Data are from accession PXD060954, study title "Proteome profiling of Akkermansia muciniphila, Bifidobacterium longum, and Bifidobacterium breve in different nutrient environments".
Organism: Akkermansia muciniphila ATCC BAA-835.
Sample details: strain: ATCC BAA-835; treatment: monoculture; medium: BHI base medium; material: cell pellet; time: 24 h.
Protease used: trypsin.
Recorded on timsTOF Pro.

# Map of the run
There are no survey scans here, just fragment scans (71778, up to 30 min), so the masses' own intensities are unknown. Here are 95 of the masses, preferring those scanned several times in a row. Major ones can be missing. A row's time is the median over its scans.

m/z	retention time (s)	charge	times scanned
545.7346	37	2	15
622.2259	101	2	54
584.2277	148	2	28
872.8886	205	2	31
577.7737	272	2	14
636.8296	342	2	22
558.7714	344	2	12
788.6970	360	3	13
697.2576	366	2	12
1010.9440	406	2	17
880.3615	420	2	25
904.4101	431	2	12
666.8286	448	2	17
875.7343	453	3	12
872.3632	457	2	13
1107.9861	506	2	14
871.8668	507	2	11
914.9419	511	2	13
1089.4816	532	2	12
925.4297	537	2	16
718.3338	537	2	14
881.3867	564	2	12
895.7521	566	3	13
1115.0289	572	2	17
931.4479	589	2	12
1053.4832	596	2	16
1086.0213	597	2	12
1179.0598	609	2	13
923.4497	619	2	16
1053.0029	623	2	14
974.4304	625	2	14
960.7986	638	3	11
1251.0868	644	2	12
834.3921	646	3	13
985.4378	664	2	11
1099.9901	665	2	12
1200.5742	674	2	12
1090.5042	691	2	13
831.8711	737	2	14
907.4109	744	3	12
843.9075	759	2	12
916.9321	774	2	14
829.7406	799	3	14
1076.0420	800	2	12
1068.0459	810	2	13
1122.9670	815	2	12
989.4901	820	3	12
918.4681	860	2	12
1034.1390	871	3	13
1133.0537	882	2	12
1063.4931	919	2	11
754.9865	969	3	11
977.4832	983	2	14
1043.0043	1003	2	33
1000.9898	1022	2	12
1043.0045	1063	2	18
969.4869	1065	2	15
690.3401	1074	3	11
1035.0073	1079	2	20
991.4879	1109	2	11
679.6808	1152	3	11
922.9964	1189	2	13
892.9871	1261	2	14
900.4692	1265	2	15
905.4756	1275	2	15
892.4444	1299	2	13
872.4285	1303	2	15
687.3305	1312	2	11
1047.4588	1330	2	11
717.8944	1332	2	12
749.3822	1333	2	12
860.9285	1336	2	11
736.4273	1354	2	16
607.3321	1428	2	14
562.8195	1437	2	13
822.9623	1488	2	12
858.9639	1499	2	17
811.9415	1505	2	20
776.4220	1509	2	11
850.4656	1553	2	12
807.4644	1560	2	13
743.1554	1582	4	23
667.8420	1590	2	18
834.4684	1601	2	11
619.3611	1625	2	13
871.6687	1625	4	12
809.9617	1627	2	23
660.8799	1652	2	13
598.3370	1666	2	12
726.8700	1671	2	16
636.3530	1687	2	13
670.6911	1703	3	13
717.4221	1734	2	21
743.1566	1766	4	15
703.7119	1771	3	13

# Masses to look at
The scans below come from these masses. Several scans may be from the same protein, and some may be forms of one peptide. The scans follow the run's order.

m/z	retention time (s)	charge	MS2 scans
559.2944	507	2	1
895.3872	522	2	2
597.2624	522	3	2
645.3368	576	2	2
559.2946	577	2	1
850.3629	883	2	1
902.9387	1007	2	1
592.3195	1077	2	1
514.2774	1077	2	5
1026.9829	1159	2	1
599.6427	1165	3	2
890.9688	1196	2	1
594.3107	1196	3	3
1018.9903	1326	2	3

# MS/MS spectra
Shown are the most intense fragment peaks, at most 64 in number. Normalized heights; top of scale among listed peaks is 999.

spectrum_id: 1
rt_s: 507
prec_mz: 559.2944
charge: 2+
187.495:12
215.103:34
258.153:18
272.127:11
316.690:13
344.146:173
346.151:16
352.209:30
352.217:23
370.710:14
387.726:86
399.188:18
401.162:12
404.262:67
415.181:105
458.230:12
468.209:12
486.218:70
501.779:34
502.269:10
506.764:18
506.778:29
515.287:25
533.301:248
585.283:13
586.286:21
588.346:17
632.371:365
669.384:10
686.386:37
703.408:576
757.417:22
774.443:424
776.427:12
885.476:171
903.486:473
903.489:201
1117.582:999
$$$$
Fragment annotation:
404.262 → y3
533.301 → y4
632.371 → y5
316.690 → y5^2+
703.408 → y6
352.209 → y6^2+
774.443 → y7
387.726 → y7^2+
903.489 → y8
501.779 → y9^2+
215.103 → b2
344.146 → b3
415.181 → b4
486.218 → b5
585.283 → b6
515.287 → y4-H2O
686.386 → y6-NH3
757.417 → y7-NH3
885.476 → y8-H2O
468.209 → b5-H2O
1117.582 → precursor
Ranking:
1. DVEAAVETKR (prob. 99%)
From: Uncharacterized protein (Amuc_0574, B2UPD4)

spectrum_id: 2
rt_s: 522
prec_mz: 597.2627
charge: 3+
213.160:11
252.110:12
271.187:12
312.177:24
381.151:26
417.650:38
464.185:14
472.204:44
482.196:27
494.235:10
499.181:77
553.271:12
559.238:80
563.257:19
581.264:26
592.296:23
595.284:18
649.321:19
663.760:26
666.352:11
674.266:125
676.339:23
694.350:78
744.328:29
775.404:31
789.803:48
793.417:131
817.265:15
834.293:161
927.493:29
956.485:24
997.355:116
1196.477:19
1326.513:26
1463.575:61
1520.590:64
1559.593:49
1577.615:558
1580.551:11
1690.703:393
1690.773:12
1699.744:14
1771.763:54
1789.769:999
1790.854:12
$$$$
Fragment annotation:
312.177 → y2
472.204 → y3
559.238 → y4
674.266 → y5
834.293 → y6
417.650 → y6^2+
997.355 → y7
499.181 → y7^2+
1326.513 → y10
663.760 → y10^2+
1463.575 → y11
1520.590 → y12
1577.615 → y13
1690.703 → y14
213.160 → b2
694.350 → b7
793.417 → b8
956.485 → b9
817.265 → y6-NH3
1559.593 → y13-H2O
676.339 → b7-H2O
775.404 → b8-H2O
666.352 → a7
1789.769 → precursor
252.110 → int. GGH
381.151 → int. GGHE
Ranking:
1. VLGGHETVYC[Carbamidomethyl]DSC[Carbamidomethyl]HR (prob. 99%)
From: Uncharacterized protein (Amuc_0574, B2UPD4)

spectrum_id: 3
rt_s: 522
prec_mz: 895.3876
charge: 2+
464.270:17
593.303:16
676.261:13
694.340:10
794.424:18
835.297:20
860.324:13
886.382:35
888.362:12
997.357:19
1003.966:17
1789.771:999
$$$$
Fragment annotation:
997.357 → y7
464.270 → b5
593.303 → b6
694.340 → b7
886.382 → precursor-H2O^2+
1789.771 → precursor
Ranking:
1. VLGGHETVYC[Carbamidomethyl]DSC[Carbamidomethyl]HR (prob. 90%)
From: Uncharacterized protein (Amuc_0574, B2UPD4)

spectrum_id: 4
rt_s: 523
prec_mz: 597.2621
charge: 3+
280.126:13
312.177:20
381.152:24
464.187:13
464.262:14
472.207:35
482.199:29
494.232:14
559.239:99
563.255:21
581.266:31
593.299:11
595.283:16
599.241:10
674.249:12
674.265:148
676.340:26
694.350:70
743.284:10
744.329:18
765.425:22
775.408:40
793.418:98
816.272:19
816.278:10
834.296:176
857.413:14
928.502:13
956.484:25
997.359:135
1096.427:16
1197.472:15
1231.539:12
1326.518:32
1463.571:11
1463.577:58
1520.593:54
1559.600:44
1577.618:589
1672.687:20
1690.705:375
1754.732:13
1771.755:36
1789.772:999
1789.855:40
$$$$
The same precursor as scan 2 and at about the same time. Shared peaks include scan 2's y5, y6, y7, y10, y11, y12, y13 and y14.
Fragment annotation:
312.177 → y2
472.207 → y3
559.239 → y4
280.126 → y4^2+
674.265 → y5
834.296 → y6
997.359 → y7
1096.427 → y8
1197.472 → y9
599.241 → y9^2+
1326.518 → y10
1463.577 → y11
1520.593 → y12
1577.618 → y13
1690.705 → y14
464.262 → b5
593.299 → b6
694.350 → b7
793.418 → b8
956.484 → b9
1231.539 → b11
816.278 → y6-H2O
1559.600 → y13-H2O
1672.687 → y14-H2O
676.340 → b7-H2O
775.408 → b8-H2O
765.425 → a8
1789.772 → precursor
381.152 → int. GGHE
Ranking:
1. VLGGHETVYC[Carbamidomethyl]DSC[Carbamidomethyl]HR (prob. 99%)
From: Uncharacterized protein (Amuc_0574, B2UPD4)

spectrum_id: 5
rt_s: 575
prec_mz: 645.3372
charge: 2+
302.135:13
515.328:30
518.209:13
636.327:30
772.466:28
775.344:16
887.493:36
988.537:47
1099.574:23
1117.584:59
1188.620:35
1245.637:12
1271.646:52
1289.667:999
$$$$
Fragment annotation:
515.328 → y4
772.466 → y6
887.493 → y7
988.537 → y8
1117.584 → y9
1188.620 → y10
302.135 → b3
518.209 → b5
775.344 → b7
1099.574 → y9-H2O
636.327 → precursor-H2O^2+
1289.667 → precursor
Ranking:
1. TAETDKELLNR (prob. 99%)
From: Uncharacterized protein (Amuc_0574, B2UPD4)

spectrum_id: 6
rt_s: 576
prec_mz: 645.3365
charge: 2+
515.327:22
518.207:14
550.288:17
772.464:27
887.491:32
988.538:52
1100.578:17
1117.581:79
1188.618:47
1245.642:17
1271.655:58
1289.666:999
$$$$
Same precursor as scan 5 and at about the same time. Recurring here: scan 5's b5, y4, y6, y7, y8, y9 and y10.
Fragment annotation:
515.327 → y4
772.464 → y6
887.491 → y7
988.538 → y8
1117.581 → y9
1188.618 → y10
518.207 → b5
550.288 → y9-H2O^2+
1289.666 → precursor
Ranking:
1. TAETDKELLNR (prob. 99%)
From: Uncharacterized protein (Amuc_0574, B2UPD4)

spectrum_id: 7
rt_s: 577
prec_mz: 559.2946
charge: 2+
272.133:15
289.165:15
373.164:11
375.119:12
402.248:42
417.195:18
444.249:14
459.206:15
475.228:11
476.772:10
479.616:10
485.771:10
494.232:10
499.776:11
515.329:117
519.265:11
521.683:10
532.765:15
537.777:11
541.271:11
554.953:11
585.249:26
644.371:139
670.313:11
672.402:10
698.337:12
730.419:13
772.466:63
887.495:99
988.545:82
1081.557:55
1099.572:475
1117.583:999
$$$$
Against scan 6, this peptide measures about 172.08 Da lighter. The peaks in common include scan 6's y4, y6, y7 and y8.
Fragment annotation:
289.165 → y2
402.248 → y3
515.329 → y4
644.371 → y5
772.466 → y6
887.495 → y7
444.249 → y7^2+
988.545 → y8
272.133 → y2-NH3
485.771 → y8-H2O^2+
585.249 → b5-H2O
698.337 → b6-H2O
1117.583 → precursor
Ranking:
1. ETDKELLNR (prob. 99%)
From: Uncharacterized protein (Amuc_0574, B2UPD4)

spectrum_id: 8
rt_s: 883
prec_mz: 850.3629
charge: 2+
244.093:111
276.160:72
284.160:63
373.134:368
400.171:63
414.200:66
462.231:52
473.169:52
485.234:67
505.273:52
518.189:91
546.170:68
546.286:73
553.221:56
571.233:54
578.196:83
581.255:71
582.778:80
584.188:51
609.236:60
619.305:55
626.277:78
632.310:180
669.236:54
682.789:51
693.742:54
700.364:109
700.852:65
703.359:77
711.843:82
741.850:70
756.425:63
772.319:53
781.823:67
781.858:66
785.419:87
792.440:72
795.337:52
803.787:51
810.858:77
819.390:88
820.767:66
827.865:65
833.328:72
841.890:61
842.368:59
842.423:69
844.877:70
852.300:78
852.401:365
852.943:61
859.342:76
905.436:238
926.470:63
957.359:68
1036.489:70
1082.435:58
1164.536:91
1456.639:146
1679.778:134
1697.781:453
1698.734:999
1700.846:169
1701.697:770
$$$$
Fragment annotation:
276.160 → y2
905.436 → y7
1036.489 → y8
1164.536 → y9
582.778 → y9^2+
1456.639 → y11
244.093 → b2
373.134 → b3
518.189 → b4-H2O
Ranking:
1. NEEYQMC[Carbamidomethyl]IQEVEK (prob. 99%)
From: Uncharacterized protein (Amuc_0574, B2UPD4)

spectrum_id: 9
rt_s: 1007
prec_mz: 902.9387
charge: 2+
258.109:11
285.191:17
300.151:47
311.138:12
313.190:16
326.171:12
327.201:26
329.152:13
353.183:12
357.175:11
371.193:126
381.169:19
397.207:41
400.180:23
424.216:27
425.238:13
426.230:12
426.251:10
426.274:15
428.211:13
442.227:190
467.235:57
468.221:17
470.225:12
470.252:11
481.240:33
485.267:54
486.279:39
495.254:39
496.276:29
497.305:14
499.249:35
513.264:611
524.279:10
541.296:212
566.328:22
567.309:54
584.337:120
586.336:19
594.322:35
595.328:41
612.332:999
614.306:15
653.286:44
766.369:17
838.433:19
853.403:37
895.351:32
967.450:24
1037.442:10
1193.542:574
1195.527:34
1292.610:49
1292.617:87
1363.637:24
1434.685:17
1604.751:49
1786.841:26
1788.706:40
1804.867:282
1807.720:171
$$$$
Fragment annotation:
653.286 → y5
766.369 → y6
853.403 → y7
967.450 → y8
1193.542 → y10
1292.610 → y11
1363.637 → y12
1434.685 → y13
300.151 → b3
371.193 → b4
442.227 → b5
513.264 → b6
612.332 → b7
838.433 → b9
353.183 → b4-H2O
424.216 → b5-H2O
495.254 → b6-H2O
594.322 → b7-H2O
485.267 → a6
584.337 → a7
1804.867 → precursor
326.171 → int. VPE
327.201 → int. LAAA
397.207 → int. AVPE
Ranking:
1. ADLAAAVPENSLGEYER (prob. 99%)
From: Uncharacterized protein (Amuc_0574, B2UPD4)

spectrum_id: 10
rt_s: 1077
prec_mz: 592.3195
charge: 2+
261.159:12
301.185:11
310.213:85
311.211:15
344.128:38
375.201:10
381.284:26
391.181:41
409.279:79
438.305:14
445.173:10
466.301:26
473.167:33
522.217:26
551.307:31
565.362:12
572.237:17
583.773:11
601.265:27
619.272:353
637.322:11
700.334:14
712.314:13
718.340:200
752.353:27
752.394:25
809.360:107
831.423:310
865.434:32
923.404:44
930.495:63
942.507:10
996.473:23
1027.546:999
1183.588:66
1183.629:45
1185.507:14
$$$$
Fragment annotation:
391.181 → y3
522.217 → y4
619.272 → y5
718.340 → y6
831.423 → y7
930.495 → y8
1027.546 → y9
466.301 → b5
565.362 → b6
601.265 → y5-H2O
700.334 → y6-H2O
438.305 → a5
1183.629 → precursor
310.213 → int. PVI
344.128 → int. PMD
409.279 → int. VPVI
473.167 → int. PMDE
Ranking:
1. GVPVIVPMDEK (prob. 99%)
From: Uncharacterized protein (Amuc_0574, B2UPD4)

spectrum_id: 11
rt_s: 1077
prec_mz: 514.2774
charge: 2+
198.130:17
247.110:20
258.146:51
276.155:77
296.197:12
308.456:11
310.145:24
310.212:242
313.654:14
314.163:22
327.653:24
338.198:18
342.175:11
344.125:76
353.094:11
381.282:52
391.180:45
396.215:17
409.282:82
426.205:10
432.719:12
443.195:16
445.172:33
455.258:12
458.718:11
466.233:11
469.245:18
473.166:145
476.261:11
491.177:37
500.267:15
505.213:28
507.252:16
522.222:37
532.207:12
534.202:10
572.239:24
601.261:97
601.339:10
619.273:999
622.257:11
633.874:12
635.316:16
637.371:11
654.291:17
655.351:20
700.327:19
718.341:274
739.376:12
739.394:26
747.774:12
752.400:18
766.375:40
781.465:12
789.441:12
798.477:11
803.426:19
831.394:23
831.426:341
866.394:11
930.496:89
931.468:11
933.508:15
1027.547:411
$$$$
Against scan 10, this peptide measures about 156.08 Da lighter. Shared peaks include that scan's y3, y4, y5, y6, y7 and y8. Shifted by that mass: scan 10's b5 to 310.212 (b3 here), b6 to 409.282 (b4 here).
Fragment annotation:
276.155 → y2
391.180 → y3
522.222 → y4
619.273 → y5
310.145 → y5^2+
718.341 → y6
831.426 → y7
930.496 → y8
310.212 → b3
409.282 → b4
637.371 → b6
752.400 → b7
258.146 → y2-H2O
601.261 → y5-H2O
700.327 → y6-H2O
381.282 → a4
1027.547 → precursor
344.125 → int. PMD
443.195 → int. VPMD
473.166 → int. PMDE
Ranking:
1. PVIVPMDEK (prob. 99%)
From: Uncharacterized protein (Amuc_0574, B2UPD4)

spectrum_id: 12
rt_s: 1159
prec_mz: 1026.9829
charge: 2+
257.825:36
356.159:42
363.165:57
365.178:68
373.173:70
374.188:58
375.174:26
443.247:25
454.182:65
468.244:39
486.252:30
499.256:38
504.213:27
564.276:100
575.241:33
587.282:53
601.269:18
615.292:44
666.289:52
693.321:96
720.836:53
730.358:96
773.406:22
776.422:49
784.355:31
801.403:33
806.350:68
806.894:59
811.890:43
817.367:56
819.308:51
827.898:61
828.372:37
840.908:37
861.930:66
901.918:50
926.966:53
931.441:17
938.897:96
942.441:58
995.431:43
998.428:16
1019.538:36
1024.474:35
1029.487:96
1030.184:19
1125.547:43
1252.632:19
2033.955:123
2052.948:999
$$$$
Fragment annotation:
564.276 → y4
693.321 → y5
784.355 → y13^2+
840.908 → y14^2+
373.173 → b4
486.252 → b5
801.403 → b8
468.244 → b5-H2O
773.406 → a8
2052.948 → precursor
Ranking:
1. TEAAIDSLETSELELM[Oxidation]ER (prob. 90%)
From: Uncharacterized protein (Amuc_0574, B2UPD4)

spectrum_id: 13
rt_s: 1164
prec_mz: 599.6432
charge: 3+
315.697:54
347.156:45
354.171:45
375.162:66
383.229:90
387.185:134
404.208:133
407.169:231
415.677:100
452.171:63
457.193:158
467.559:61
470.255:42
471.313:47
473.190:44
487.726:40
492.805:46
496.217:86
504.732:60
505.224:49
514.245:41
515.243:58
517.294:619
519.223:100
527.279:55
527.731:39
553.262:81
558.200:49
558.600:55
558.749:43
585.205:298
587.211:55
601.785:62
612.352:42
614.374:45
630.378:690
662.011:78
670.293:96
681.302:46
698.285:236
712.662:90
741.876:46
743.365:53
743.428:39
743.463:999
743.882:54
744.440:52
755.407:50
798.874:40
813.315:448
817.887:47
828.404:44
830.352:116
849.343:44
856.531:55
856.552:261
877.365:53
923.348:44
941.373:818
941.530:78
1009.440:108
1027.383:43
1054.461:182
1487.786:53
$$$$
Fragment annotation:
404.208 → y3
517.294 → y4
630.378 → y5
315.697 → y5^2+
743.463 → y6
856.552 → y7
492.805 → y8^2+
585.205 → b5
698.285 → b6
813.315 → b7
941.373 → b8
1054.461 → b9
527.731 → b9^2+
387.185 → y3-NH3
452.171 → b4-H2O
519.223 → b9-NH3^2+
670.293 → a6
470.255 → int. LDQL
Ranking:
1. M[Oxidation]NHADLDQLLILQEK (prob. 90%)
2. MNH[Oxidation]ADLDQLLILQEK (prob. 10%)
The peaks do not settle the modification site.
From: Uncharacterized protein (Amuc_0574, B2UPD4)

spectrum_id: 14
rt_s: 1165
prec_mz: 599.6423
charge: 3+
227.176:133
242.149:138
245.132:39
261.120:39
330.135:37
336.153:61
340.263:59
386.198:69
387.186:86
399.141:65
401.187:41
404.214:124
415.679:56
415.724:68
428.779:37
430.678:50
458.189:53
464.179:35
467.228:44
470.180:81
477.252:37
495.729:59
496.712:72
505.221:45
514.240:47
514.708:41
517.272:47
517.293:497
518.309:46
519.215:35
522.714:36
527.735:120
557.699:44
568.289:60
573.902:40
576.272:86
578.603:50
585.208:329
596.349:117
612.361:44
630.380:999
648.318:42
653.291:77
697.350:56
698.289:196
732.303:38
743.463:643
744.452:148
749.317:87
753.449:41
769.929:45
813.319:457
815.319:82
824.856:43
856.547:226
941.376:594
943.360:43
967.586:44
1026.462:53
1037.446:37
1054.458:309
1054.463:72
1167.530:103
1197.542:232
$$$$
Same precursor as scan 13 and at about the same time. Shared peaks include scan 13's b8, b9, b9^2+, y3, y4, y5, y6 and y7.
Fragment annotation:
404.214 → y3
517.293 → y4
630.380 → y5
743.463 → y6
856.547 → y7
428.779 → y7^2+
399.141 → b3
470.180 → b4
585.208 → b5
698.289 → b6
813.319 → b7
941.376 → b8
1054.463 → b9
527.735 → b9^2+
1167.530 → b10
697.350 → b12^2+
386.198 → y3-H2O
387.186 → y3-NH3
967.586 → y8-NH3
749.317 → b7-CH4SO
519.215 → b9-NH3^2+
1026.462 → a9
227.176 → int. LL
242.149 → int. QL
Ranking:
1. M[Oxidation]NHADLDQLLILQEK (prob. 85%)
2. MNH[Oxidation]ADLDQLLILQEK (prob. 10%)
The peaks do not settle the modification site.
From: Uncharacterized protein (Amuc_0574, B2UPD4)

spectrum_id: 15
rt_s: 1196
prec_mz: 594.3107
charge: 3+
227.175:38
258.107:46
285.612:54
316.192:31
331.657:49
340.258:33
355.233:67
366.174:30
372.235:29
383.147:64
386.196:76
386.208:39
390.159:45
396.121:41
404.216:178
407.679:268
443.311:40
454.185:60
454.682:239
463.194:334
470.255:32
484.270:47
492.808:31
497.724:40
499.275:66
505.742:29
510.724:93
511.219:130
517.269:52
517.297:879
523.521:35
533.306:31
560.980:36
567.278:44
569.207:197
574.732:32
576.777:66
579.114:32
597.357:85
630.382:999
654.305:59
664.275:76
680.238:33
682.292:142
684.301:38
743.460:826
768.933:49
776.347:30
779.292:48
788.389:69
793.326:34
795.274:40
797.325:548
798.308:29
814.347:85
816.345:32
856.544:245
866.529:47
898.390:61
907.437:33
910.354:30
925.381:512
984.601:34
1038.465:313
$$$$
Relative to scan 14, the neutral mass is about 15.99 Da lighter. Recurring here: that scan's y3, y4, y5, y6 and y7. Shifted by that mass: that scan's b3 to 383.147, b4 to 454.185, b5 to 569.207, b6 to 682.292, b7 to 797.325.
Fragment annotation:
404.216 → y3
517.297 → y4
630.382 → y5
743.460 → y6
372.235 → y6^2+
856.544 → y7
984.601 → y8
492.808 → y8^2+
383.147 → b3
454.185 → b4
569.207 → b5
682.292 → b6
797.325 → b7
925.381 → b8
463.194 → b8^2+
1038.465 → b9
386.208 → y3-H2O
664.275 → b6-H2O
390.159 → b7-H2O^2+
454.682 → b8-NH3^2+
510.724 → b9-H2O^2+
511.219 → b9-NH3^2+
567.278 → b10-H2O^2+
654.305 → a6
227.175 → int. LL
258.107 → int. QE
340.258 → int. LLI
355.233 → int. QLL
Ranking:
1. MNHADLDQLLILQEK (prob. 99%)
From: Uncharacterized protein (Amuc_0574, B2UPD4)

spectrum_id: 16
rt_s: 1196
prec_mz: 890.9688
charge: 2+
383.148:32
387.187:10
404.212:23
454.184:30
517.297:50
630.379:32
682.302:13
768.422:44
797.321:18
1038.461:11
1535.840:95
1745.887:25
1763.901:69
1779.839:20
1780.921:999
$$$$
Same neutral mass as scan 15, at another charge and at about the same time. Recurring here: scan 15's b3, b4, b7, b9, y3, y4 and y5.
Fragment annotation:
404.212 → y3
517.297 → y4
630.379 → y5
1535.840 → y13
768.422 → y13^2+
383.148 → b3
454.184 → b4
797.321 → b7
1038.461 → b9
387.187 → y3-NH3
1780.921 → precursor
Ranking:
1. MNHADLDQLLILQEK (prob. 99%)
From: Uncharacterized protein (Amuc_0574, B2UPD4)

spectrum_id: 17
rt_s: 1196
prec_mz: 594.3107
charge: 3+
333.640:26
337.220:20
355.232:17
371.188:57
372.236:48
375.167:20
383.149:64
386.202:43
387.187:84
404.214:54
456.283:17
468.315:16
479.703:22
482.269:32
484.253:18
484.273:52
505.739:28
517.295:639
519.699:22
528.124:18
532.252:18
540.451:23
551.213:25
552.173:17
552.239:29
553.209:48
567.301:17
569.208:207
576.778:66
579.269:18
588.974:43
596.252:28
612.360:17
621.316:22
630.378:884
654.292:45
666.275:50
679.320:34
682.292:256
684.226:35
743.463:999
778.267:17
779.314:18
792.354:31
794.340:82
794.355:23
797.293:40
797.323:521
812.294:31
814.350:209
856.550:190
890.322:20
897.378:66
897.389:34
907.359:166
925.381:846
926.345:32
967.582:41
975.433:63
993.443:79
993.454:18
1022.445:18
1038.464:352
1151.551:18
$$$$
The same precursor as scan 15 and at about the same time. Recurring here: scan 15's b8, b9, y3, y4, y5, y6, y6^2+ and y7.
Fragment annotation:
404.214 → y3
517.295 → y4
630.378 → y5
743.463 → y6
372.236 → y6^2+
856.550 → y7
383.149 → b3
569.208 → b5
682.292 → b6
797.323 → b7
925.381 → b8
1038.464 → b9
1151.551 → b10
386.202 → y3-H2O
387.187 → y3-NH3
967.582 → y8-NH3
779.314 → b7-H2O
897.389 → a8
355.232 → int. QLL
468.315 → int. QLLI
484.273 → int. ILQE
Ranking:
1. MNHADLDQLLILQEK (prob. 99%)
From: Uncharacterized protein (Amuc_0574, B2UPD4)

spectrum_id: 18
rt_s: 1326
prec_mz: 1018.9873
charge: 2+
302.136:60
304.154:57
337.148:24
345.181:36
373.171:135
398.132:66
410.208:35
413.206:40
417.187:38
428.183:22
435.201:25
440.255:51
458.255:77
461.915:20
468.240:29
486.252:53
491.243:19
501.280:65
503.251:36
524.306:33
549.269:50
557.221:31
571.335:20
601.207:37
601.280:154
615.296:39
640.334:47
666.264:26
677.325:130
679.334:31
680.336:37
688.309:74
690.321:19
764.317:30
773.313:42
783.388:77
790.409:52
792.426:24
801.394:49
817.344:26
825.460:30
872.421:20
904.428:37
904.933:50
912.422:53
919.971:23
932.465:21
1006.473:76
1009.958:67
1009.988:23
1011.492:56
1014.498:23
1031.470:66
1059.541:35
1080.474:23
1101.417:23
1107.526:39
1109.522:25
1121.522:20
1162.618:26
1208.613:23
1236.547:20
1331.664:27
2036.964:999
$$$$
Relative to scan 12, this peptide measures about 15.99 Da lighter. Recurring here: scan 12's b4, b5 and b8. Moved by the same mass: scan 12's y5 to 677.325.
Fragment annotation:
435.201 → y3
677.325 → y5
790.409 → y6
1006.473 → y8
1107.526 → y9
302.136 → b3
373.171 → b4
486.252 → b5
601.280 → b6
688.309 → b7
801.394 → b8
1031.470 → b10
417.187 → y3-H2O
468.240 → b5-H2O
783.388 → b8-H2O
912.422 → b9-H2O
458.255 → a5
1009.988 → precursor-H2O^2+
2036.964 → precursor
Ranking:
1. TEAAIDSLETSELELMER (prob. 99%)
From: Uncharacterized protein (Amuc_0574, B2UPD4)

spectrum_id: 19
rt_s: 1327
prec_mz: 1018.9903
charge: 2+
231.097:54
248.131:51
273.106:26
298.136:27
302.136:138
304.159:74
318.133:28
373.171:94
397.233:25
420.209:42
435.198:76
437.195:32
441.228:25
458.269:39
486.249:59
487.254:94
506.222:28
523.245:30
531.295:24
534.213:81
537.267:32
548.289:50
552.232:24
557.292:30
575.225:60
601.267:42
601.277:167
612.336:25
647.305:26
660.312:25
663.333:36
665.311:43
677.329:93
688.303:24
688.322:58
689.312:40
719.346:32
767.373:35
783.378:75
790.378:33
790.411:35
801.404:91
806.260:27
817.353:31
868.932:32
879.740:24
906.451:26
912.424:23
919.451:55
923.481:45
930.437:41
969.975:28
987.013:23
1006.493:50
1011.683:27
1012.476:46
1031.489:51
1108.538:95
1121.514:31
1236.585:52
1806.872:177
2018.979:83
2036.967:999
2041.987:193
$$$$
The same precursor as scan 18 and at about the same time. Shared peaks include scan 18's b6, b7, b8, b10, y3, y5, y6 and y8.
Fragment annotation:
304.159 → y2
435.198 → y3
548.289 → y4
677.329 → y5
790.411 → y6
919.451 → y7
1006.493 → y8
1236.585 → y10
1806.872 → y16
231.097 → b2
302.136 → b3
373.171 → b4
486.249 → b5
601.277 → b6
688.322 → b7
801.404 → b8
930.437 → b9
1031.489 → b10
660.312 → y5-NH3
767.373 → y13-H2O^2+
783.378 → b8-H2O
912.424 → b9-H2O
2036.967 → precursor
Ranking:
1. TEAAIDSLETSELELMER (prob. 99%)
From: Uncharacterized protein (Amuc_0574, B2UPD4)

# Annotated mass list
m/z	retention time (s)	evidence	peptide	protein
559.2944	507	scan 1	DVEAAVETKR	Uncharacterized protein (B2UPD4)
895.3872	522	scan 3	VLGGHETVYC[Carbamidomethyl]DSC[Carbamidomethyl]HR	Uncharacterized protein (B2UPD4)
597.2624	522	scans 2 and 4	VLGGHETVYC[Carbamidomethyl]DSC[Carbamidomethyl]HR	Uncharacterized protein (B2UPD4)
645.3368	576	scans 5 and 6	TAETDKELLNR	Uncharacterized protein (B2UPD4)
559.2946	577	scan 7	ETDKELLNR	Uncharacterized protein (B2UPD4)
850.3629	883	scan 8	NEEYQMC[Carbamidomethyl]IQEVEK	Uncharacterized protein (B2UPD4)
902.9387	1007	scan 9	ADLAAAVPENSLGEYER	Uncharacterized protein (B2UPD4)
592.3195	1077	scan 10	GVPVIVPMDEK	Uncharacterized protein (B2UPD4)
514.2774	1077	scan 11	PVIVPMDEK	Uncharacterized protein (B2UPD4)
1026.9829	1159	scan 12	TEAAIDSLETSELELM[Oxidation]ER	Uncharacterized protein (B2UPD4)
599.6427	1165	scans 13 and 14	M[Oxidation]NHADLDQLLILQEK (site uncertain)	Uncharacterized protein (B2UPD4)
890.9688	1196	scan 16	MNHADLDQLLILQEK	Uncharacterized protein (B2UPD4)
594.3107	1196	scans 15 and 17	MNHADLDQLLILQEK	Uncharacterized protein (B2UPD4)
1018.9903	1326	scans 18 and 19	TEAAIDSLETSELELMER	Uncharacterized protein (B2UPD4)

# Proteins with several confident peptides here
- Scans 1, 2, 3, 4, 5, 6, 7, 8, 9, 10, 11, 12, 13, 14, 15, 16, 17, 18 and 19: 10 peptides of Uncharacterized protein (Amuc_0574, B2UPD4). These scans cover residues 7-21, 69-78, 94-124, 156-166, 172-188, 194-204 and 222-236 of its 239 residues.